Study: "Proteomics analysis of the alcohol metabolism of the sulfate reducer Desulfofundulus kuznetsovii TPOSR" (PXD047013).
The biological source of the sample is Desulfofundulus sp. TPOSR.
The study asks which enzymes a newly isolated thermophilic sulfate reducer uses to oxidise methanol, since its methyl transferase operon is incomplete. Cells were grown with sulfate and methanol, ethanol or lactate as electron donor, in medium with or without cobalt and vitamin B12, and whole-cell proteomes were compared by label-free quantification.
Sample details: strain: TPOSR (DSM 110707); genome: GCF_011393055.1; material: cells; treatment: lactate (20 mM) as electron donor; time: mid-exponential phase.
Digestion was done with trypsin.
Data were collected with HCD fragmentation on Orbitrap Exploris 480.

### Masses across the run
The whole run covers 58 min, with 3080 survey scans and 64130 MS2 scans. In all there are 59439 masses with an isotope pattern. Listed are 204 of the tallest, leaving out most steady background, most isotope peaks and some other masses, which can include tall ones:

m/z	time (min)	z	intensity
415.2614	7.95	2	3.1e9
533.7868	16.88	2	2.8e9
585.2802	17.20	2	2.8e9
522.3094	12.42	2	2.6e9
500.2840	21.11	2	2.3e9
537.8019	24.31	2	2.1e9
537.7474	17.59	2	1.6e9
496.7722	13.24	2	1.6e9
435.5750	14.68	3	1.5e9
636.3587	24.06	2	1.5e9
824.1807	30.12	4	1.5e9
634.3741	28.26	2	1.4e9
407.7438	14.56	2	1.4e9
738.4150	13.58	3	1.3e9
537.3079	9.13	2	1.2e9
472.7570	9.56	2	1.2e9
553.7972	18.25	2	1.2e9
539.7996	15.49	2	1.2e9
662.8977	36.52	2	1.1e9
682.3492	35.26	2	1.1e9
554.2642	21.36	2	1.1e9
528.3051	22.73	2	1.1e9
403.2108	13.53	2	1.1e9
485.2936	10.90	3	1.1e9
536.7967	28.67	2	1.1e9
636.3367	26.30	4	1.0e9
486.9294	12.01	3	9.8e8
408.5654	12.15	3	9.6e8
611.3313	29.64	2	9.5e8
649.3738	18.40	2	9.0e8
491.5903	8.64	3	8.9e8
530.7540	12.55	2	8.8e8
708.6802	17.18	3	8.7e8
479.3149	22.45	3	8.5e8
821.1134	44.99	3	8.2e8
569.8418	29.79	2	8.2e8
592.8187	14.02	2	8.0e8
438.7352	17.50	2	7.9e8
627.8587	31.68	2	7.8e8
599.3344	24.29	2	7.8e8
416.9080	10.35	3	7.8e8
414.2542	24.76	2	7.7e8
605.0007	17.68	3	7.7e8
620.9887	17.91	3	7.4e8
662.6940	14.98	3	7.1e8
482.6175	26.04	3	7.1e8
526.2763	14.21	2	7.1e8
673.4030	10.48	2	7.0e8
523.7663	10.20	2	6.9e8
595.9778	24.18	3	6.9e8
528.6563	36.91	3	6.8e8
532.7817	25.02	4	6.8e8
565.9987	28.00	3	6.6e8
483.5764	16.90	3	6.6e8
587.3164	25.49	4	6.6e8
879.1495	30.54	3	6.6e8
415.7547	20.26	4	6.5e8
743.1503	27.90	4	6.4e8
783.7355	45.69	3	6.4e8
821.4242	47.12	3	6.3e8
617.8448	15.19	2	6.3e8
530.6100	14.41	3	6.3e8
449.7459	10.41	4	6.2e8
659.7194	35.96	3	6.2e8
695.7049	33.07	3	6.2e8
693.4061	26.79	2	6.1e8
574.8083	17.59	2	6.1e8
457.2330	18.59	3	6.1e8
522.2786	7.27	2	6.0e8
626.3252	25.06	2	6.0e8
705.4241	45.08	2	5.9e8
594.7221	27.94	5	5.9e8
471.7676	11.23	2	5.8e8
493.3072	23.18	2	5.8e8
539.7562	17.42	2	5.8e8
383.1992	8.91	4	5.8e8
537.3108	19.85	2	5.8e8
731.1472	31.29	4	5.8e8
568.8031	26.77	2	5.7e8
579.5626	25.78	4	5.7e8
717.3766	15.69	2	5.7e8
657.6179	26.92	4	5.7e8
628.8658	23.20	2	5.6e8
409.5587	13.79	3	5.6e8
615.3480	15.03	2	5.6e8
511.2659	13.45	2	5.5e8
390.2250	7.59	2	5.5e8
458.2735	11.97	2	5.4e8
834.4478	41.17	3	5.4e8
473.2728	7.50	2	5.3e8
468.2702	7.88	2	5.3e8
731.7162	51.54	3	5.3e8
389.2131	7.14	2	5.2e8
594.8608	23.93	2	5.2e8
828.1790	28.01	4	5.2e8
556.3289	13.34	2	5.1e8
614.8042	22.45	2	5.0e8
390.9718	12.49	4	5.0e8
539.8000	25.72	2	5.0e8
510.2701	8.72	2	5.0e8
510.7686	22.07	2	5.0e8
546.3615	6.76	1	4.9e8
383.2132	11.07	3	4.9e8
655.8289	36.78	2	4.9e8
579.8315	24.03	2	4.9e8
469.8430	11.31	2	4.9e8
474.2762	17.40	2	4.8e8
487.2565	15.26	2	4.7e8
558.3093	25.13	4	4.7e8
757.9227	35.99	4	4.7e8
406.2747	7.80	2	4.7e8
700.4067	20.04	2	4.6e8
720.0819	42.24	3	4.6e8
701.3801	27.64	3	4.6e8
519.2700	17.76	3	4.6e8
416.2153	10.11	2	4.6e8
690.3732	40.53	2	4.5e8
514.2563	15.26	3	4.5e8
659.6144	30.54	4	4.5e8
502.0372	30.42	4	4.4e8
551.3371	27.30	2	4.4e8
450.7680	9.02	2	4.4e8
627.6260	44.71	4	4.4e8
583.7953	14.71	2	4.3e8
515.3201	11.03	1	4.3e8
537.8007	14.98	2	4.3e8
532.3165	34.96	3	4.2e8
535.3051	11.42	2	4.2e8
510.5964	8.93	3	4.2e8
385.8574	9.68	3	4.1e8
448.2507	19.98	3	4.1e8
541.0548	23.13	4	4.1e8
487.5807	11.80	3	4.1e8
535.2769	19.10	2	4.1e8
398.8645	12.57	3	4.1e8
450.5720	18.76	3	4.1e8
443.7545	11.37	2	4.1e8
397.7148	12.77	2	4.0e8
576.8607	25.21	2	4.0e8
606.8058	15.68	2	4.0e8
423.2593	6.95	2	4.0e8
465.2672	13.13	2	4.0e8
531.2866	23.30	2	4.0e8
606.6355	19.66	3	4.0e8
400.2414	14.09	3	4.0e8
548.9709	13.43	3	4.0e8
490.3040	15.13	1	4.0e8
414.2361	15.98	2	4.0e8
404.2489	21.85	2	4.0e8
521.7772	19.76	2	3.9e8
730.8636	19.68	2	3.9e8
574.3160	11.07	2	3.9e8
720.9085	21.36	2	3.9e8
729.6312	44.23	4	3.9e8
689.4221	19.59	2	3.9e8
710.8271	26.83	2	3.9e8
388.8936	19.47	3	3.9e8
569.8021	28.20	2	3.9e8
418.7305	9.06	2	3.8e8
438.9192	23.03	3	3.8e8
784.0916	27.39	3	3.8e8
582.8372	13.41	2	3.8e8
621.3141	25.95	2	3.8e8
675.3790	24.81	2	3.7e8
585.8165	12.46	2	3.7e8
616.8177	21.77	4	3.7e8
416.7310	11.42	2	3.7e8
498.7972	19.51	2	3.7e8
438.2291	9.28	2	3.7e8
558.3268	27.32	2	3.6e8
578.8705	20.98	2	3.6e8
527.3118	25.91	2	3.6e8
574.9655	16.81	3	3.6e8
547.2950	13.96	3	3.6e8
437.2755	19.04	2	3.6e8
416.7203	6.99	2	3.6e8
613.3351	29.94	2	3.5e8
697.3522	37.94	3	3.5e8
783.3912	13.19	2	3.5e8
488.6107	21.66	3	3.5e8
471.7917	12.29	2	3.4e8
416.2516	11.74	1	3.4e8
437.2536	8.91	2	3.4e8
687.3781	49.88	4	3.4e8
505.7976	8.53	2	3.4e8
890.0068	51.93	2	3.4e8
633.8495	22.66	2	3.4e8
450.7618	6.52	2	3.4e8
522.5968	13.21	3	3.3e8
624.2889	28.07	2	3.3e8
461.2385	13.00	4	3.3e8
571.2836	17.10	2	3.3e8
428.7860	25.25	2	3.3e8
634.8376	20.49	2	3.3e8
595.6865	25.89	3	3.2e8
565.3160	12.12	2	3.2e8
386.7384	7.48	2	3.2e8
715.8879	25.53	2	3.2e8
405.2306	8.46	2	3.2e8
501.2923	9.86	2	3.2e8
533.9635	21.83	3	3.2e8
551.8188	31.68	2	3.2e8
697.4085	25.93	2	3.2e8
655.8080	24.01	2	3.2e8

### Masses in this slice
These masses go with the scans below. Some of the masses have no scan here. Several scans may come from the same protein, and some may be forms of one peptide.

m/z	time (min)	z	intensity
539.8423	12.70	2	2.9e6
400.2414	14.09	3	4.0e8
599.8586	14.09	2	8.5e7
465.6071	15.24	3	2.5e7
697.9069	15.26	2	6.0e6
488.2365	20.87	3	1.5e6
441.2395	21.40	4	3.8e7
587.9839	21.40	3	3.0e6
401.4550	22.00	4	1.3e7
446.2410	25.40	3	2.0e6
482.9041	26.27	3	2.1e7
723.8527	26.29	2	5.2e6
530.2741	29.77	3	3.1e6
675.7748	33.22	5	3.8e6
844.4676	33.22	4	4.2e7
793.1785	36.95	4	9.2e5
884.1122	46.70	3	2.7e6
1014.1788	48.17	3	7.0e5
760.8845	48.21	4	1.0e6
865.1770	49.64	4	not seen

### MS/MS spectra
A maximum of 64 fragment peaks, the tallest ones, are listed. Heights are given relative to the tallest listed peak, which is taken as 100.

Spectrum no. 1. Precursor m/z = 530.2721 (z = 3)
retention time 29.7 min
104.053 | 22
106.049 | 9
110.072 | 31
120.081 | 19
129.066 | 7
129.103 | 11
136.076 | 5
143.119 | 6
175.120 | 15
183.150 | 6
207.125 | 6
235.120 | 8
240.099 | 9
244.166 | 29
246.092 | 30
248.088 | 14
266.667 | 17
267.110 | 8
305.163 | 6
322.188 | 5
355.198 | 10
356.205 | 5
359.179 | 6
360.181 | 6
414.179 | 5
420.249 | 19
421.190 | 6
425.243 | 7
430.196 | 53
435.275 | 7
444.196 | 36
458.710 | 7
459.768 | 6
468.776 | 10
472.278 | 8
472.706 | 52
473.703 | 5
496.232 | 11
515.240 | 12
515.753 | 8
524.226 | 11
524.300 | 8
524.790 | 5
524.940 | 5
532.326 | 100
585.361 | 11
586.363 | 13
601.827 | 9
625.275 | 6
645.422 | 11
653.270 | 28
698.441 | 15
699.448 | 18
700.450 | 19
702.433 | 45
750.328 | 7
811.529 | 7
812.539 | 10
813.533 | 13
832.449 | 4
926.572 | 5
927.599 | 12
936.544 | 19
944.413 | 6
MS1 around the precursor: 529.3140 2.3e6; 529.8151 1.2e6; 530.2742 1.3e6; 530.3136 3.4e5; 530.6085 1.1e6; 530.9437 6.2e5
Peak labels: 532.326 -> y4+ | 472.706 -> b8++ | 702.433 -> y6+ | 444.196 -> b7++ | 110.072 -> imm H | 653.270 -> b5+ | 936.544 -> y8+ | 120.081 -> imm F | 420.249 -> y7++ | 266.667 -> y4++ | 175.120 -> y1+ | 524.226 -> b4+ | 496.232 -> a4+ | 468.776 -> y8++ | 240.099 -> b2+ | 601.827 -> y10++ | 267.110 -> internal HE | 235.120 -> internal PH | 750.328 -> b6+ | 435.275 -> y3+ | 207.125 -> internal PH-CO | 625.275 -> a5+ | 944.413 -> b8+ | 305.163 -> y2-NH3+ | 414.179 -> internal FHE | 322.188 -> y2+
ID: (pyro)-QQFHEPHGLPIFR, 99%
From: Phosphoribosylformylglycinamidine synthase subunit PurQ (purQ, A0A1M6J4J2, Desulfofundulus thermosubterraneus)

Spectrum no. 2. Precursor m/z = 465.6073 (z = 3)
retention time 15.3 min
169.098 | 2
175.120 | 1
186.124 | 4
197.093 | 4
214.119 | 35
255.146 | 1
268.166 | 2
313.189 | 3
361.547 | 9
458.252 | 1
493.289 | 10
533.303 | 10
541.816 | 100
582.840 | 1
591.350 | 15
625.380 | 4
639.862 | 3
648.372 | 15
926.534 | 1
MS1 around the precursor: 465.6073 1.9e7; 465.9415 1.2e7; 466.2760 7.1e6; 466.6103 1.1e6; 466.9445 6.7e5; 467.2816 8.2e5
Peak labels: 541.816 -> y10++ | 214.119 -> b2+ | 591.350 -> y11++ | 648.372 -> y12++ | 493.289 -> y9++ | 533.303 -> y10-NH3++ | 361.547 -> y10+++ | 625.380 -> y6+ | 197.093 -> b2-NH3+ | 186.124 -> a2+ | 639.862 -> y12-NH3++ | 313.189 -> b3+ | 169.098 -> internal AP | 175.120 -> y1+ | 255.146 -> y2-NH3+ | 458.252 -> internal PGFR | 582.840 -> y11-NH3++
ID: VNVPGFRPGKAPR, 99%
From: Trigger factor (tig, A0A1M6IYP4, Desulfofundulus thermosubterraneus)

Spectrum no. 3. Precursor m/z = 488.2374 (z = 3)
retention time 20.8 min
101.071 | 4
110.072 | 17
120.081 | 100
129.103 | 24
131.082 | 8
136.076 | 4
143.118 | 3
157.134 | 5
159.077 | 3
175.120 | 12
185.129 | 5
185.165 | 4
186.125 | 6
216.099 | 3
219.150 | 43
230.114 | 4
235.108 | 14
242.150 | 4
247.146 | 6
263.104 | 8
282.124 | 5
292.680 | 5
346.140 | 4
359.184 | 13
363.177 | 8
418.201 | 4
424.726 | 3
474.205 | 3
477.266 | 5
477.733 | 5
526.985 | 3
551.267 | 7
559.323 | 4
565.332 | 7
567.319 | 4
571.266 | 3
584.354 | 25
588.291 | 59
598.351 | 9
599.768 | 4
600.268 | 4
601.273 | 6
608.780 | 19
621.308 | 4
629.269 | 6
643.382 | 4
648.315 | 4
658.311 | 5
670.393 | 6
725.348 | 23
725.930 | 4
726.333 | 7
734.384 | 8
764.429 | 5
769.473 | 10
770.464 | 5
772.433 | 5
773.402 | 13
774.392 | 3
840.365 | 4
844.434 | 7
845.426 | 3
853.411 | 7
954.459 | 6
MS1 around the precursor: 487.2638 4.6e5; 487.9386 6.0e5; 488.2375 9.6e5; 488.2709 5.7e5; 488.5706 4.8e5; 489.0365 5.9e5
Peak labels: 120.081 -> imm F | 588.291 -> y4+ | 219.150 -> a2+ | 725.348 -> y5+ | 608.780 -> y9++ | 110.072 -> imm H | 235.108 -> internal DF-CO | 359.184 -> y2-H2O+ | 175.120 -> y1+ | 363.177 -> y5++ | 263.104 -> internal DF | 853.411 -> y6+ | 551.267 -> y8++ | 954.459 -> y7+ | 247.146 -> b2+ | 477.733 -> y7++ | 658.311 -> y10++ | 101.071 -> imm Q | 230.114 -> internal TQ | 600.268 -> y9-NH3++ | 571.266 -> y4-NH3+
ID: FVDFTQHPNW(ox)R, 70% or none of these, 30%
From: Phosphoribosylformylglycinamidine synthase subunit PurQ (purQ, A0A1M6J4J2, Desulfofundulus thermosubterraneus), if the peptide is right

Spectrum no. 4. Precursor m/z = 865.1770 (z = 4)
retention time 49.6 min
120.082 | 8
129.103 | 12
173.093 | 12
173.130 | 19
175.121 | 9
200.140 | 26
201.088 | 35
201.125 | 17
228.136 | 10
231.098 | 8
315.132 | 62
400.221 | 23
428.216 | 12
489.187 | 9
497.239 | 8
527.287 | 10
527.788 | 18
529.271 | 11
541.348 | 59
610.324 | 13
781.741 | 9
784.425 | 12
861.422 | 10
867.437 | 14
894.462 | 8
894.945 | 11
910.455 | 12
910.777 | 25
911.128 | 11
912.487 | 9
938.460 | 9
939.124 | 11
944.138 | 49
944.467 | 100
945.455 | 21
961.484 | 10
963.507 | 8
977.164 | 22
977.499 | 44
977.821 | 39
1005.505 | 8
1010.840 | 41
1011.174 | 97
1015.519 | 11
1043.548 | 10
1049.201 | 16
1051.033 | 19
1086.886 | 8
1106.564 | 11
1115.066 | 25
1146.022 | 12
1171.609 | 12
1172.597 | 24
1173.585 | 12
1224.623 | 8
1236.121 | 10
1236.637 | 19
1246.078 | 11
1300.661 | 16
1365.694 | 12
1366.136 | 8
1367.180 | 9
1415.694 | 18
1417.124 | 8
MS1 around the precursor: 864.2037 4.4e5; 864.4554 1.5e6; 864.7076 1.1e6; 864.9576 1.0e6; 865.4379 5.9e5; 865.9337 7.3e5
Peak labels: 944.467 -> y24+++ isotope | 1011.174 -> y26+++ isotope | 315.132 -> b3+ | 541.348 -> y5+ | 944.138 -> y24+++ | 977.499 -> y25+++ isotope | 1010.840 -> y26+++ | 201.088 -> b2+ | 200.140 -> internal AK | 1115.066 -> y19++ | 1172.597 -> y10+ | 400.221 -> a4+ | 977.164 -> y25+++ | 1051.033 -> y18++ | 173.130 -> internal TV-CO | 1415.694 -> y24++ | 201.125 -> internal TV | 1300.661 -> y11+ | 867.437 -> y22+++ | 610.324 -> b6-H2O+ | 1171.609 -> y20++ | 784.425 -> y7+ | 173.093 -> a2+ | 428.216 -> b4+ | 910.455 -> y23+++ | 1015.519 -> y17++ | 1106.564 -> y19-NH3++ | 529.271 -> b5+ | 1236.121 -> y21++ | 228.136 -> internal NI | 1043.548 -> y9+ | 912.487 -> y8+ | 175.121 -> y1+ | 489.187 -> internal TEEE | 894.462 -> y15++ | 231.098 -> internal TE
ID: AENITVTEEEIQAEIERMAKEMQQDPAVVR, 90%
From: Trigger factor (tig, A0A1M6IYP4, Desulfofundulus thermosubterraneus)

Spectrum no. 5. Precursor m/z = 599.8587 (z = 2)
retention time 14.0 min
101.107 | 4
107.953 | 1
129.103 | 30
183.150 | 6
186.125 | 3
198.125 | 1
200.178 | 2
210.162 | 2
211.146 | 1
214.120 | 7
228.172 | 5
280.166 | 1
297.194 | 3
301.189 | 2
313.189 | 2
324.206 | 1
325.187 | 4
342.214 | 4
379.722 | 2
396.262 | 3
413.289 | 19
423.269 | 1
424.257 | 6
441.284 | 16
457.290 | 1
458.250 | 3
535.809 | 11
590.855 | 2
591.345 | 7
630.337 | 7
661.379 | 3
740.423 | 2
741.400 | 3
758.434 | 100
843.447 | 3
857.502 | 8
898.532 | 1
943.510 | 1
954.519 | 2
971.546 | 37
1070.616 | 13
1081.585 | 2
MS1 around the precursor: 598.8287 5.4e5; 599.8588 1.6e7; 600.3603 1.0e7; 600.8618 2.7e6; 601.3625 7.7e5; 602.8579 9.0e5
Peak labels: 758.434 -> y7+ | 971.546 -> y9+ | 129.103 -> y1-H2O+ | 413.289 -> a4+ | 441.284 -> b4+ | 1070.616 -> y10+ | 535.809 -> y10++ | 857.502 -> y8+ | 591.345 -> parent-NH3++ | 214.120 -> internal VN | 424.257 -> b4-NH3+ | 228.172 -> b2+ | 101.107 -> a1+ | 325.187 -> b3-NH3+ | 342.214 -> b3+ | 661.379 -> y6+ | 186.125 -> y2-H2O+ | 741.400 -> y7-NH3+ | 458.250 -> internal PGFR | 379.722 -> y7++ | 200.178 -> a2+ | 313.189 -> internal VNV | 301.189 -> y3+ | 210.162 -> b2-H2O+ | 590.855 -> parent-H2O++ | 954.519 -> y9-NH3+ | 898.532 -> b8+ | 423.269 -> b4-H2O+ | 211.146 -> b2-NH3+ | 457.290 -> y4+ | 324.206 -> b3-H2O+
ID: KVNVPGFRPGK, 99%
From: Trigger factor (tig, A0A1M6IYP4, Desulfofundulus thermosubterraneus)

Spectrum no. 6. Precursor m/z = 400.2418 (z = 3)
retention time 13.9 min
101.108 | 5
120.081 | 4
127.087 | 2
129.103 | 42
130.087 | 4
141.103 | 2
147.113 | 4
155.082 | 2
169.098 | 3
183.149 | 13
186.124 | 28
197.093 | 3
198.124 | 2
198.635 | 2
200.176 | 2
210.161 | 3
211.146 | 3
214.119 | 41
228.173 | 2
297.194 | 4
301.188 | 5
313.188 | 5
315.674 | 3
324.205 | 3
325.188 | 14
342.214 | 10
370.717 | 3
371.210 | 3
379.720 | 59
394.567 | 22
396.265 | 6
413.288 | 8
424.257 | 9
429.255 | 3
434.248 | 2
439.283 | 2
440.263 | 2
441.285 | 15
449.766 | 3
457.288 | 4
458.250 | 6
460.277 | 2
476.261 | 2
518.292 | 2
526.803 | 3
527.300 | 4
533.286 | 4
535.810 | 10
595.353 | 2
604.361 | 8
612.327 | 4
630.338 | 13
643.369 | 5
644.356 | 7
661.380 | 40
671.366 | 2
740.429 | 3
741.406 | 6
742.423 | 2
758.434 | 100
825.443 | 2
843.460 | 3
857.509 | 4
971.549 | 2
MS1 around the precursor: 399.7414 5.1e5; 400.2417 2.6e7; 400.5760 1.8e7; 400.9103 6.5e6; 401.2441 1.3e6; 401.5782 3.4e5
Same neutral mass as scan 5, at another charge and at about the same time. The peaks in common include scan 5's y3+, y4+, y6+, y7+, y7++, y8+, y9+ and y10++.
Peak labels: 758.434 -> y7+ | 379.720 -> y7++ | 129.103 -> y1-H2O+ | 214.119 -> internal VN | 661.380 -> y6+ | 186.124 -> y2-H2O+ | 394.567 -> parent-NH3+++ | 441.285 -> b4+ | 325.188 -> b3-NH3+ | 342.214 -> b3+ | 535.810 -> y10++ | 424.257 -> b4-NH3+ | 604.361 -> y5+ | 413.288 -> a4+ | 644.356 -> y6-NH3+ | 458.250 -> internal PGFR | 741.406 -> y7-NH3+ | 101.108 -> a1+ | 301.188 -> y3+ | 313.188 -> internal VNV | 857.509 -> y8+ | 527.300 -> y10-NH3++ | 457.288 -> y4+ | 147.113 -> y1+ | 130.087 -> y1-NH3+ | 612.327 -> internal PGFRPG | 120.081 -> imm F | 211.146 -> b2-NH3+ | 429.255 -> y8++ | 526.803 -> b10++ | 449.766 -> b8++ | 371.210 -> y7-NH3++ | 210.161 -> b2-H2O+ | 324.205 -> b3-H2O+ | 127.087 -> internal PG-CO | 228.173 -> b2+ | 971.549 -> y9+ | 155.082 -> internal PG | 440.263 -> y4-NH3+ | 200.176 -> a2+ | 595.353 -> b6+ | 518.292 -> b10-NH3++ | 742.423 -> b7+
ID: KVNVPGFRPGK, 99%
From: Trigger factor (tig, A0A1M6IYP4, Desulfofundulus thermosubterraneus)

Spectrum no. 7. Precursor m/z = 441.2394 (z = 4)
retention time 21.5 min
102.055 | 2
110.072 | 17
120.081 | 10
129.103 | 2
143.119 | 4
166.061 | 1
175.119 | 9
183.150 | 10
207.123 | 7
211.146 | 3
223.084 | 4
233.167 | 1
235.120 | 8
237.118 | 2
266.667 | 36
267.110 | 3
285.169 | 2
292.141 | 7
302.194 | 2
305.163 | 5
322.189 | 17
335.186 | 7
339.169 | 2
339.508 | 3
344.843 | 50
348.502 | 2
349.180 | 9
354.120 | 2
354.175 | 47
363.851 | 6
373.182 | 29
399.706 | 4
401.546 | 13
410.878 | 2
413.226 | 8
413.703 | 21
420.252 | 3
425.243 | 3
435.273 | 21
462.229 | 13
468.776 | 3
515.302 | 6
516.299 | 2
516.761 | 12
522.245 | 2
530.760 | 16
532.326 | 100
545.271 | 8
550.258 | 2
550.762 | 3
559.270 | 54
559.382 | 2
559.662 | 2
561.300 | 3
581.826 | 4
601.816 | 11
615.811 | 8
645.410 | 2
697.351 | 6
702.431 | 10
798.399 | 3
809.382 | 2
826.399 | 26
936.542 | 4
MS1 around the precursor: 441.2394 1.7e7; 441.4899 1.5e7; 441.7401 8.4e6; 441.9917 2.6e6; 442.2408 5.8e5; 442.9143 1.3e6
Relative to scan 1, this peptide measures about 173.13 Da heavier. Shared peaks include that scan's y2+, y3+, y4+, y4++, y6+, y7++, y8+ and y8++. Shifted by that mass, divided by the ion's charge: scan 1's b2+ to 413.226 (b3+ here), b4+ to 697.351 (b5+ here), b5+ to 826.399 (b6+ here), b7++ to 530.760 (b8++ here), b8++ to 559.270 (b9++ here).
Peak labels: 532.326 -> y4+ | 559.270 -> b9++ | 354.175 -> b8+++ | 266.667 -> y4++ | 373.182 -> b9+++ | 826.399 -> b6+ | 435.273 -> y3+ | 413.703 -> b6++ | 322.189 -> y2+ | 110.072 -> imm H | 530.760 -> b8++ | 462.229 -> b7++ | 183.150 -> internal LP-CO | 702.431 -> y6+ | 120.081 -> imm F | 349.180 -> b5++ | 175.119 -> y1+ | 235.120 -> internal PH | 413.226 -> b3+ | 615.811 -> b10++ | 207.123 -> internal PH-CO | 292.141 -> internal PHG | 515.302 -> y4-NH3+ | 697.351 -> b5+ | 305.163 -> y2-NH3+ | 936.542 -> y8+ | 550.762 -> b9-NH3++ | 420.252 -> y7++ | 211.146 -> internal LP | 798.399 -> a6+ | 267.110 -> internal HE | 468.776 -> y8++ | 645.410 -> y5+ | 410.878 -> b10+++ | 285.169 -> b2+ | 522.245 -> b8-NH3++ | 102.055 -> imm E
ID: RQQFHEPHGLPIFR, 99%
From: Phosphoribosylformylglycinamidine synthase subunit PurQ (purQ, A0A1M6J4J2, Desulfofundulus thermosubterraneus)

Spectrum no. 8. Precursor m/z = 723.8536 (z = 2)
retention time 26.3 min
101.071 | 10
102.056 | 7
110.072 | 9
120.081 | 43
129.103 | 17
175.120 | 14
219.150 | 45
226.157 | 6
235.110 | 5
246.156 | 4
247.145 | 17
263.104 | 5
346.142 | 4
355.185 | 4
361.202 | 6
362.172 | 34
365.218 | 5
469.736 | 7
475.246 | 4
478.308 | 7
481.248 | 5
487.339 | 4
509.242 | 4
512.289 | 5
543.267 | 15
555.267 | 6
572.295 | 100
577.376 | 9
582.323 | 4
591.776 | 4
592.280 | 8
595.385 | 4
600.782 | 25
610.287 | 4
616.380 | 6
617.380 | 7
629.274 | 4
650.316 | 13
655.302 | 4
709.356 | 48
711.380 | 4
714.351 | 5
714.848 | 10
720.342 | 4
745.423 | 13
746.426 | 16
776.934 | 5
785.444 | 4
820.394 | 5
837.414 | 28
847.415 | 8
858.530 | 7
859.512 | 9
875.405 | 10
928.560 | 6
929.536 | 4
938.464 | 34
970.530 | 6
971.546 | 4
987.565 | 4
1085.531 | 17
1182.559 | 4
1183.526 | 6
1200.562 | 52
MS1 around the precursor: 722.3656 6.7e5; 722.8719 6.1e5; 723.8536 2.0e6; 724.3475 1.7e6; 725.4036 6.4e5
Peak labels: 572.295 -> y4+ | 1200.562 -> y9+ | 709.356 -> y5+ | 219.150 -> a2+ | 120.081 -> imm F | 938.464 -> y7+ | 362.172 -> b3+ | 837.414 -> y6+ | 600.782 -> y9++ | 247.145 -> b2+ | 1085.531 -> y8+ | 543.267 -> y8++ | 175.120 -> y1+ | 650.316 -> y10++ | 875.405 -> b7+ | 714.848 -> parent-H2O++ | 101.071 -> imm Q | 110.072 -> imm H | 847.415 -> a7+ | 592.280 -> b5-H2O+ | 469.736 -> y7++ | 555.267 -> y4-NH3+ | 1183.526 -> y9-NH3+ | 361.202 -> y2+ | 481.248 -> a4+ | 235.110 -> internal DF-CO | 263.104 -> internal DF | 820.394 -> y6-NH3+ | 610.287 -> b5+ | 355.185 -> y5++ | 509.242 -> b4+ | 1182.559 -> y9-H2O+ | 720.342 -> b6-H2O+ | 475.246 -> y3+ | 591.776 -> y9-H2O++
ID: FVDFTQHPNWR, 99%
From: Phosphoribosylformylglycinamidine synthase subunit PurQ (purQ, A0A1M6J4J2, Desulfofundulus thermosubterraneus)

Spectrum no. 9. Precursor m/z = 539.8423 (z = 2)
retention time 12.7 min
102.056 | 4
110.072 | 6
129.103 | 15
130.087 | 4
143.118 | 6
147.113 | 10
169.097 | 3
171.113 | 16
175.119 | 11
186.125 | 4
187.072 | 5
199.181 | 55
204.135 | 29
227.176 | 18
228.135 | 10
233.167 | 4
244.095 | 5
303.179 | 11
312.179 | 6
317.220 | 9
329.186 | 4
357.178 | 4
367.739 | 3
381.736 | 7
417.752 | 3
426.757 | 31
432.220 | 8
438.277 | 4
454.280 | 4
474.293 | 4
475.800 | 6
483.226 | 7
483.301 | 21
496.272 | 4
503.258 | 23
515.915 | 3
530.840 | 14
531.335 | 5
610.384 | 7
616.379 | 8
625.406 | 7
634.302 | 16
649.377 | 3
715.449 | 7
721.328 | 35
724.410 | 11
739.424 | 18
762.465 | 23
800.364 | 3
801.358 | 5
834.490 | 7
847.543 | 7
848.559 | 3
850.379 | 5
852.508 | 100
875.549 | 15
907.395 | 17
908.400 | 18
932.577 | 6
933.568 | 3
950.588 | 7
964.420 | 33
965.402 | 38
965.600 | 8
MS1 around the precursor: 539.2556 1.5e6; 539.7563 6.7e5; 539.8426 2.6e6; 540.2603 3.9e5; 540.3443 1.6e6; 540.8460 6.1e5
Peak labels: 852.508 -> y7+ | 199.181 -> a2+ | 426.757 -> y7++ | 204.135 -> y2+ | 762.465 -> b6+ | 483.301 -> y8++ | 227.176 -> b2+ | 739.424 -> y6+ | 171.113 -> internal IG | 129.103 -> y1-H2O+ | 875.549 -> b7+ | 530.840 -> parent-H2O++ | 147.113 -> y1+ | 317.220 -> y3+ | 965.600 -> y8+ | 610.384 -> y5+ | 834.490 -> y7-H2O+ | 625.406 -> b5+ | 381.736 -> b6++ | 932.577 -> b8+ | 143.118 -> internal IG-CO | 110.072 -> imm H | 531.335 -> parent-NH3++ | 186.125 -> y2-H2O+ | 102.056 -> imm E | 130.087 -> y1-NH3+ | 474.293 -> y8-H2O++ | 438.277 -> b7++ | 454.280 -> y4+ | 417.752 -> y7-H2O++
ID: IILERHIGK, 99%
From: Trigger factor (tig, A0A1M6IYP4, Desulfofundulus thermosubterraneus)

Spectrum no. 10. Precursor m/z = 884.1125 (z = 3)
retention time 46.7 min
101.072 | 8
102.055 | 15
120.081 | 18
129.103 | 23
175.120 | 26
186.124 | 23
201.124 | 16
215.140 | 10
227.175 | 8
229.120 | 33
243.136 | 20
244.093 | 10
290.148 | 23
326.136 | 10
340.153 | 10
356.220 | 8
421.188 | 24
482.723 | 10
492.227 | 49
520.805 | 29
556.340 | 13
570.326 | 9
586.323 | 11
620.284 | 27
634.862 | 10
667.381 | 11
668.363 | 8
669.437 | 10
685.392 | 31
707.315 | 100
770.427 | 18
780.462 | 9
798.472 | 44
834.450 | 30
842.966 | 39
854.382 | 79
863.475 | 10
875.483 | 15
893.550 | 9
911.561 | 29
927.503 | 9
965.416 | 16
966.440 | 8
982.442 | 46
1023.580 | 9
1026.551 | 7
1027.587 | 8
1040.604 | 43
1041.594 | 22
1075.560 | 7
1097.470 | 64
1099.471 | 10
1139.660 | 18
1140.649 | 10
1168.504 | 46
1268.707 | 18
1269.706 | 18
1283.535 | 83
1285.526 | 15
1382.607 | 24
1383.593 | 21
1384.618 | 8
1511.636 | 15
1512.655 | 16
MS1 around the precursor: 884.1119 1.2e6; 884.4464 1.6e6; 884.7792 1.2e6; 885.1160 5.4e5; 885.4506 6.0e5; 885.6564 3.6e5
Peak labels: 707.315 -> y6+ | 1283.535 -> y11+ | 854.382 -> y7+ | 1097.470 -> y9+ | 492.227 -> y4+ | 982.442 -> y8+ | 1168.504 -> y10+ | 798.472 -> b7+ | 1040.604 -> b9+ | 229.120 -> internal EV | 685.392 -> b6+ | 520.805 -> b9++ | 911.561 -> b8+ | 620.284 -> y5+ | 175.120 -> y1+ | 1382.607 -> y12+ | 421.188 -> y3+ | 290.148 -> y2+ | 243.136 -> b2+ | 120.081 -> imm F | 1269.706 -> b11+ isotope | 1139.660 -> b10+ | 1268.707 -> b11+ | 965.416 -> y8-NH3+ | 201.124 -> internal TV | 1511.636 -> y13+ | 102.055 -> imm E | 586.323 -> b5+ | 667.381 -> b6-H2O+ | 634.862 -> b11++ | 215.140 -> a2+ | 244.093 -> internal DQ | 482.723 -> y8-H2O++ | 780.462 -> b7-H2O+ | 893.550 -> b8-H2O+ | 1023.580 -> b9-NH3+ | 356.220 -> internal LLE | 668.363 -> b6-NH3+ | 101.072 -> imm Q | 227.175 -> internal LL
ID: IEKNTVLLEVEVDADQFSQAMDR, 99%
From: Trigger factor (tig, A0A1M6IYP4, Desulfofundulus thermosubterraneus)

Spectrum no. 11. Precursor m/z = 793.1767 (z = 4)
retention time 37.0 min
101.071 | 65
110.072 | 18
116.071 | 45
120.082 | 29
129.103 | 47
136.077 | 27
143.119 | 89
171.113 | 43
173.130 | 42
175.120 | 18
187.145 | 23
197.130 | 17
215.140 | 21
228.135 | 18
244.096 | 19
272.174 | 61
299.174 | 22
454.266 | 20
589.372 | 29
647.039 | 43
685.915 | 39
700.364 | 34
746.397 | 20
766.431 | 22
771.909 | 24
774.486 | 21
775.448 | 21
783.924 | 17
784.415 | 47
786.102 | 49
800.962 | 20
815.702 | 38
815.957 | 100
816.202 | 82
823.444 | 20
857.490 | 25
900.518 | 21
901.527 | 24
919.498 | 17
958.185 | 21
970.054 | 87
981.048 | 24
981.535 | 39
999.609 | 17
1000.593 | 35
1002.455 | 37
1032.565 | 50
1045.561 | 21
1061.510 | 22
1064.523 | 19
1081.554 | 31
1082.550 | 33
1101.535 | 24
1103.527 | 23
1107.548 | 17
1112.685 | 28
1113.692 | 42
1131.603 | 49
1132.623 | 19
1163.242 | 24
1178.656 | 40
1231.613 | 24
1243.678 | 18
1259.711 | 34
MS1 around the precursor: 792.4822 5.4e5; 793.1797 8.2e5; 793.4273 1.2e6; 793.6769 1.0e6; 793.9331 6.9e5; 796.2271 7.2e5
Peak labels: no assignments
ID: none found

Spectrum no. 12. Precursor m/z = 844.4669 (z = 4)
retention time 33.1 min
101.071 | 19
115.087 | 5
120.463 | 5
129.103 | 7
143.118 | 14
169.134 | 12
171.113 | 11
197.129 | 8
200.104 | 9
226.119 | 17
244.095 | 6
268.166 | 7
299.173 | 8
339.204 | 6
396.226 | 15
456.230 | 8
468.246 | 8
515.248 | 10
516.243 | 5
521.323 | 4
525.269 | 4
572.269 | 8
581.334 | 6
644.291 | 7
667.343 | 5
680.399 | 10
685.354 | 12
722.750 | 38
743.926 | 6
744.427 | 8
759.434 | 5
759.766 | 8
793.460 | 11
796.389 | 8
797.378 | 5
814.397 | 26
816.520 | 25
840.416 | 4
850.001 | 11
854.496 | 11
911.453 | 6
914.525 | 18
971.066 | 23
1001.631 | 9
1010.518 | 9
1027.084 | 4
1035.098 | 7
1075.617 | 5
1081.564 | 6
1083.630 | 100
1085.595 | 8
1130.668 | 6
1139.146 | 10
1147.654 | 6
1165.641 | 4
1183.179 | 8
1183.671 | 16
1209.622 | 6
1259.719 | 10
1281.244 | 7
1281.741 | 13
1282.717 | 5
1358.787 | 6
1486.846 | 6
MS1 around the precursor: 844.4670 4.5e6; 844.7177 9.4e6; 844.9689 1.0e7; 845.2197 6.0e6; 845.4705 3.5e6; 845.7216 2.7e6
Peak labels: 1083.630 -> y19++ | 722.750 -> y19+++ | 814.397 -> b8+ | 816.520 -> y7+ | 971.066 -> y17++ | 101.071 -> imm Q | 914.525 -> y16++ | 226.119 -> internal QP | 396.226 -> internal PVAQ | 143.118 -> a2+ | 1281.741 -> y23++ isotope | 685.354 -> b7+ | 169.134 -> internal PV-CO | 850.001 -> y15++ | 793.460 -> y14++ | 171.113 -> b2+ | 854.496 -> y23+++ | 1259.719 -> y11+ | 515.248 -> b5+ | 680.399 -> internal PQLELV | 1139.146 -> y20-NH3++ | 1010.518 -> b10+ | 200.104 -> internal AQ | 1001.631 -> y9+ | 1183.179 -> y21++ | 468.246 -> internal PQLE | 197.129 -> internal PV | 744.427 -> y13++ isotope | 796.389 -> b8-H2O+ | 299.173 -> b3+ | 572.269 -> b6+ | 1281.244 -> y23++ | 268.166 -> internal PVA | 1035.098 -> y18++ | 1130.668 -> y10+ | 1358.787 -> y12+ | 1486.846 -> y13+ | 339.204 -> internal PQL | 1081.564 -> b11+ | 581.334 -> internal PQLEL | 244.095 -> internal QD | 1209.622 -> b12+ | 743.926 -> y13++ | 911.453 -> b9+ | 1147.654 -> y20++ | 797.378 -> b8-NH3+ | 667.343 -> b7-H2O+ | 521.323 -> y4+
ID: AVQDTGIEPVAQPQLELVQVEEGKPVVFKAR, 99%
From: Trigger factor (tig, A0A1M6IYP4, Desulfofundulus thermosubterraneus)

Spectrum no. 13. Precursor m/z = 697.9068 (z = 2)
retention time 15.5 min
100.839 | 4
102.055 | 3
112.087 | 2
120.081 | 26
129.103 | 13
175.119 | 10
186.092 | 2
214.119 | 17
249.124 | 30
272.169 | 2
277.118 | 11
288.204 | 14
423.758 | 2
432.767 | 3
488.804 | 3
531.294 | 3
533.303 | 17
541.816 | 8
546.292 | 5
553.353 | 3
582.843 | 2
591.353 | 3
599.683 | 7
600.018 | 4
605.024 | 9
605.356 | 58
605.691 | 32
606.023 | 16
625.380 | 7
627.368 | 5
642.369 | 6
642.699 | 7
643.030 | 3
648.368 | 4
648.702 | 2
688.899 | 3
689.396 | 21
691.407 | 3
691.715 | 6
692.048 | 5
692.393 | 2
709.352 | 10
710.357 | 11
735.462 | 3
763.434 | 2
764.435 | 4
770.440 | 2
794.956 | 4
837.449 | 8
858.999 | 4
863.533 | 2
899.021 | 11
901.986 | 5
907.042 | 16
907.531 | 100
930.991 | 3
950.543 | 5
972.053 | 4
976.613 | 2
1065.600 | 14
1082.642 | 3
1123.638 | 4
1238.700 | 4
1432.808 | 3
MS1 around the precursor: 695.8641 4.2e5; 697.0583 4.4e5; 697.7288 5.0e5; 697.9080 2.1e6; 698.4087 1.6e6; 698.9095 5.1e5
The same neutral mass as scan 2, in a different charge state and at about the same time. The peaks in common include scan 2's b2+, y1+, y6+, y10++, y11++ and y12++.
Peak labels: 120.081 -> imm F | 689.396 -> parent-NH3++ | 214.119 -> b2+ | 533.303 -> y10-NH3++ | 1065.600 -> y10-NH3+ | 175.119 -> y1+ | 541.816 -> y10++ | 625.380 -> y6+ | 648.368 -> y12++ | 1123.638 -> b11+ | 688.899 -> parent-H2O++ | 591.353 -> y11++ | 1082.642 -> y10+ | 582.843 -> y11-NH3++ | 112.087 -> imm R-NH3 | 770.440 -> b7+ | 272.169 -> y2+
ID: VNVPGFRPGKAPR, 99%
From: Trigger factor (tig, A0A1M6IYP4, Desulfofundulus thermosubterraneus)

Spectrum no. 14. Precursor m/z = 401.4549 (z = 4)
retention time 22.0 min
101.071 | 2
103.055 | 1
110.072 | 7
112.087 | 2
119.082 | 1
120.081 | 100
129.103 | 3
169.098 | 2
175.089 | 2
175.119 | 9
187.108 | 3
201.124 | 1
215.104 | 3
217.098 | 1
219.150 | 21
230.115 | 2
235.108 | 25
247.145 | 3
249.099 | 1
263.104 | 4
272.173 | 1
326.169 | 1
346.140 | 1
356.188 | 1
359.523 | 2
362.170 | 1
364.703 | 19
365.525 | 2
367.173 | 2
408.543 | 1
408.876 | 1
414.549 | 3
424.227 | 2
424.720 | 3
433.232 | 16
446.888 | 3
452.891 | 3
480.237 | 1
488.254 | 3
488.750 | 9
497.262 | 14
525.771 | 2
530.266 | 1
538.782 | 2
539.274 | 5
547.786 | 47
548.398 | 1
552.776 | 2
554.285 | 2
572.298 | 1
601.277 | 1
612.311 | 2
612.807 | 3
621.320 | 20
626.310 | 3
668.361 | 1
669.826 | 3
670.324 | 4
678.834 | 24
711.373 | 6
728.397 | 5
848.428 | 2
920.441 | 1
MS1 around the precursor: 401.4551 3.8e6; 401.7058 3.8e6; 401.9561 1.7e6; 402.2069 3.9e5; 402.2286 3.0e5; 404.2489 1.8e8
Against scan 8, the neutral mass is about 156.10 Da heavier. Recurring here: that scan's b2+, b3+ and y1+. Shifted by that mass, divided by the ion's charge: scan 8's y4+ to 728.397 (y5+ here), y5++ to 433.232 (y6++ here), y7++ to 547.786 (y8++ here), y8++ to 621.320 (y9++ here), y9++ to 678.834 (y10++ here).
Peak labels: 120.081 -> imm F | 547.786 -> y8++ | 235.108 -> internal DF-CO | 678.834 -> y10++ | 219.150 -> a2+ | 621.320 -> y9++ | 364.703 -> y5++ | 433.232 -> y6++ | 497.262 -> y7++ | 175.119 -> y1+ | 488.750 -> y7-NH3++ | 110.072 -> imm H | 711.373 -> y5-NH3+ | 728.397 -> y5+ | 539.274 -> y8-NH3++ | 263.104 -> internal DF | 670.324 -> y10-NH3++ | 452.891 -> y10+++ | 612.807 -> y9-NH3++ | 414.549 -> y9+++ | 215.104 -> internal VD | 247.145 -> b2+ | 424.720 -> y6-NH3++ | 669.826 -> y10-H2O++ | 187.108 -> internal VD-CO | 538.782 -> y8-H2O++ | 365.525 -> y8+++ | 554.285 -> internal PNWR | 367.173 -> internal TQH | 101.071 -> imm Q | 112.087 -> imm R-NH3 | 230.115 -> internal TQ | 612.311 -> y9-H2O++ | 848.428 -> y6-NH3+ | 356.188 -> y5-NH3++ | 362.170 -> b3+
ID: FVDFTQHPNWRR, 99%
From: Phosphoribosylformylglycinamidine synthase subunit PurQ (purQ, A0A1M6J4J2, Desulfofundulus thermosubterraneus)

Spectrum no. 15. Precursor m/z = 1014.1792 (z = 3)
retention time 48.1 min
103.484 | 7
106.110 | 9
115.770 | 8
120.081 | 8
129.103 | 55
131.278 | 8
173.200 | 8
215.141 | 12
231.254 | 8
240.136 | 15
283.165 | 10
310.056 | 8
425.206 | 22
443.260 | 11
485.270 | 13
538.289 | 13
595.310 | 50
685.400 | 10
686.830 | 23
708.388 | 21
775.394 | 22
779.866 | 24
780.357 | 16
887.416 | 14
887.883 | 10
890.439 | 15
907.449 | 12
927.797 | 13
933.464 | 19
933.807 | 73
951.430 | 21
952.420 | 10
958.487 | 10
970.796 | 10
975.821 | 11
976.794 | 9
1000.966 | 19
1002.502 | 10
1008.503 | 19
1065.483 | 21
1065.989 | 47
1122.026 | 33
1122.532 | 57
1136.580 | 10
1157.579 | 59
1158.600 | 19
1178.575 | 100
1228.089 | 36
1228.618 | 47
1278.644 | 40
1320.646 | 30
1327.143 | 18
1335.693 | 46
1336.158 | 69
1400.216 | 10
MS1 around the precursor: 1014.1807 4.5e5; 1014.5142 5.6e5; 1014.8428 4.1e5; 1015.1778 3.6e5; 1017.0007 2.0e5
Peak labels: 1178.575 -> y20++ | 1122.532 -> y19++ isotope | 1065.989 -> y18++ isotope | 1278.644 -> y22++ | 1228.089 -> y21++ | 1122.026 -> y19++ | 779.866 -> y13++ | 686.830 -> y11++ | 951.430 -> y16++ | 1065.483 -> y18++ | 933.464 -> y24+++ | 1008.503 -> parent-NH3+++ | 1000.966 -> y17++ | 1327.143 -> y23-NH3++ | 485.270 -> b4+ | 215.141 -> a2+ | 443.260 -> internal KNTV | 685.400 -> b6+ | 283.165 -> y4++ | 120.081 -> imm F
ID: IEKNTVLLEVEVDADQFSQAMDRAYR, 90%
From: Trigger factor (tig, A0A1M6IYP4, Desulfofundulus thermosubterraneus)

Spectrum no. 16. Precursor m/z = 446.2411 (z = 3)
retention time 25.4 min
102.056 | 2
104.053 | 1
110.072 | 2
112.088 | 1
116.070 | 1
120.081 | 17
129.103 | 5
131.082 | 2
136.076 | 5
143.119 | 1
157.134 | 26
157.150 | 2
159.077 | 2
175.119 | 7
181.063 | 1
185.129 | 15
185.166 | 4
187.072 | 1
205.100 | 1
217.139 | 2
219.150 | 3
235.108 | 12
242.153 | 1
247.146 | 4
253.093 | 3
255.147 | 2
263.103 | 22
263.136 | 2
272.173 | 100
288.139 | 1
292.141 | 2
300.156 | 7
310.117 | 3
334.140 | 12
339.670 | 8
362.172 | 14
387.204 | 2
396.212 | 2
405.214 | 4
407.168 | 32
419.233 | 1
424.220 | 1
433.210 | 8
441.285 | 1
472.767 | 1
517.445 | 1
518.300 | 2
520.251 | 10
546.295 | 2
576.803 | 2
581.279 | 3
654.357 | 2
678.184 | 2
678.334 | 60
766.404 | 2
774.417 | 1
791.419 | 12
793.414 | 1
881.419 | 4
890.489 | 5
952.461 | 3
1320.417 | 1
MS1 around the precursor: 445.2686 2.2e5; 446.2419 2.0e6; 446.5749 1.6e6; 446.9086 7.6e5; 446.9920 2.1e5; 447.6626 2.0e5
Peak labels: 272.173 -> y2+ | 678.334 -> y6+ | 407.168 -> internal PGHD | 157.134 -> a2+ | 263.103 -> internal DF | 120.081 -> imm F | 185.129 -> b2+ | 362.172 -> internal DFV | 334.140 -> internal ADF | 791.419 -> y7+ | 235.108 -> internal DF-CO | 339.670 -> y6++ | 433.210 -> internal ADFV | 300.156 -> b3+ | 175.119 -> y1+ | 890.489 -> y8+ | 247.146 -> internal FV | 581.279 -> y5+ | 219.150 -> internal FV-CO | 253.093 -> internal HD | 310.117 -> internal GHD | 518.300 -> a5+ | 292.141 -> internal PGH | 110.072 -> imm H | 396.212 -> y7++ | 387.204 -> y3+ | 159.077 -> internal AD-CO | 546.295 -> b5+ | 255.147 -> y2-NH3+ | 187.072 -> internal AD | 112.088 -> imm R-NH3
ID: LADFVLPGHDPR, 99%
From: MBL fold metallo-hydrolase (GFC01_00360, A0A6N7ILA2, Desulfofundulus thermobenzoicus)

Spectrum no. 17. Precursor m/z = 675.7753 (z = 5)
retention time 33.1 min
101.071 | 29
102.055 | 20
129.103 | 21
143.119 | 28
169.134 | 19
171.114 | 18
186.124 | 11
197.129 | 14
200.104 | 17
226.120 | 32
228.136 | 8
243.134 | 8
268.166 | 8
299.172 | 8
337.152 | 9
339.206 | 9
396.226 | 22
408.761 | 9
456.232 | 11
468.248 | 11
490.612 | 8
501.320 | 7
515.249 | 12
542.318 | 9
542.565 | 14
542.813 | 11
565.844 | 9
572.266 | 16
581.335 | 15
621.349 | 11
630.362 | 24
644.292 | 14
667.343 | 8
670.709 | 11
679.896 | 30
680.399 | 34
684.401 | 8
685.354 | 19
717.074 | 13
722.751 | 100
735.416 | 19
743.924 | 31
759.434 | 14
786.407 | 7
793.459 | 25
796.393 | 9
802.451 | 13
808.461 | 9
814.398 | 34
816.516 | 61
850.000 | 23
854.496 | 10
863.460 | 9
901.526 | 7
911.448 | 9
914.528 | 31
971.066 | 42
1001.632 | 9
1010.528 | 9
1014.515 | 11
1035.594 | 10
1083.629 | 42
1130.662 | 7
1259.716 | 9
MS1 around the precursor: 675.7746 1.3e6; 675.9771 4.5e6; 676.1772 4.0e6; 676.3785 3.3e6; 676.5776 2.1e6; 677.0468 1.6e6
Same neutral mass as scan 12, at another charge and at about the same time. The peaks in common include that scan's y13++, y14++, y15++, y16++, y17++, y19++, y19+++ and y23+++.
Peak labels: 722.751 -> y19+++ | 816.516 -> y7+ | 971.066 -> y17++ | 1083.629 -> y19++ | 680.399 -> internal PQLELV | 814.398 -> b8+ | 226.120 -> internal QP | 743.924 -> y13++ | 914.528 -> y16++ | 679.896 -> y12++ | 101.071 -> imm Q | 143.119 -> a2+ | 793.459 -> y14++ | 630.362 -> y11++ | 850.000 -> y15++ | 396.226 -> internal PVAQ | 102.055 -> imm E | 169.134 -> internal PV-CO | 685.354 -> b7+ | 735.416 -> y13-NH3++ | 171.114 -> b2+ | 200.104 -> internal AQ | 572.266 -> b6+ | 581.335 -> internal PQLEL | 197.129 -> internal PV | 515.249 -> b5+ | 468.248 -> internal PQLE | 621.349 -> y11-H2O++ | 186.124 -> internal GK | 854.496 -> y23+++ | 339.206 -> internal PQL | 796.393 -> b8-H2O+ | 565.844 -> y10++ | 1259.716 -> y11+ | 1001.632 -> y9+ | 1010.528 -> b10+ | 408.761 -> y7++ | 911.448 -> b9+ | 268.166 -> internal PVA | 228.136 -> internal VQ | 299.172 -> b3+ | 667.343 -> b7-H2O+ | 243.134 -> internal IE | 786.407 -> a8+ | 501.320 -> y9++ | 1130.662 -> y10+
ID: AVQDTGIEPVAQPQLELVQVEEGKPVVFKAR, 99%
From: Trigger factor (tig, A0A1M6IYP4, Desulfofundulus thermosubterraneus)

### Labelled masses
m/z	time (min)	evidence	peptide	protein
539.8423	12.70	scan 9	IILERHIGK	tig
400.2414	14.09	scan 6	KVNVPGFRPGK	tig
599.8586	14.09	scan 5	KVNVPGFRPGK	tig
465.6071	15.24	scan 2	VNVPGFRPGKAPR	tig
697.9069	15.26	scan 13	VNVPGFRPGKAPR	tig
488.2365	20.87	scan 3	FVDFTQHPNW(ox)R (uncertain)	purQ, if the peptide is right
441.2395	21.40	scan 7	RQQFHEPHGLPIFR	purQ
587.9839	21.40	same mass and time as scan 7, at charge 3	RQQFHEPHGLPIFR	purQ
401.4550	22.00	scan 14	FVDFTQHPNWRR	purQ
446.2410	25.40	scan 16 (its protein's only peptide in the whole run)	LADFVLPGHDPR	MBL fold metallo-hydrolase (A0A6N7ILA2) (rests on one peptide)
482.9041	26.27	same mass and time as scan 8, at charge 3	FVDFTQHPNWR	purQ
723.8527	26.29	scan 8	FVDFTQHPNWR	purQ
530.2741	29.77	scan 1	(pyro)-QQFHEPHGLPIFR	purQ
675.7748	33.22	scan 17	AVQDTGIEPVAQPQLELVQVEEGKPVVFKAR	tig
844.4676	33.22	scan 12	AVQDTGIEPVAQPQLELVQVEEGKPVVFKAR	tig
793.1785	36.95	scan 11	unlabelled	-
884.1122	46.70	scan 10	IEKNTVLLEVEVDADQFSQAMDR	tig
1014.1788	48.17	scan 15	IEKNTVLLEVEVDADQFSQAMDRAYR	tig
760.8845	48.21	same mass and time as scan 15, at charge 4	IEKNTVLLEVEVDADQFSQAMDRAYR	tig
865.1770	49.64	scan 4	AENITVTEEEIQAEIERMAKEMQQDPAVVR	tig

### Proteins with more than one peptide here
- Scans 1, 7, 8 and 14: 4 peptides of Phosphoribosylformylglycinamidine synthase subunit PurQ (purQ, A0A1M6J4J2, Desulfofundulus thermosubterraneus). These scans cover residues 226-250 of its 259 residues. Scan 3 may belong here too.
- Scans 2, 4, 5, 6, 9, 10, 12, 13, 15 and 17: 7 peptides of Trigger factor (tig, A0A1M6IYP4, Desulfofundulus thermosubterraneus). These scans cover residues 8-33, 38-60, 79-109 and 368-397 of its 438 residues.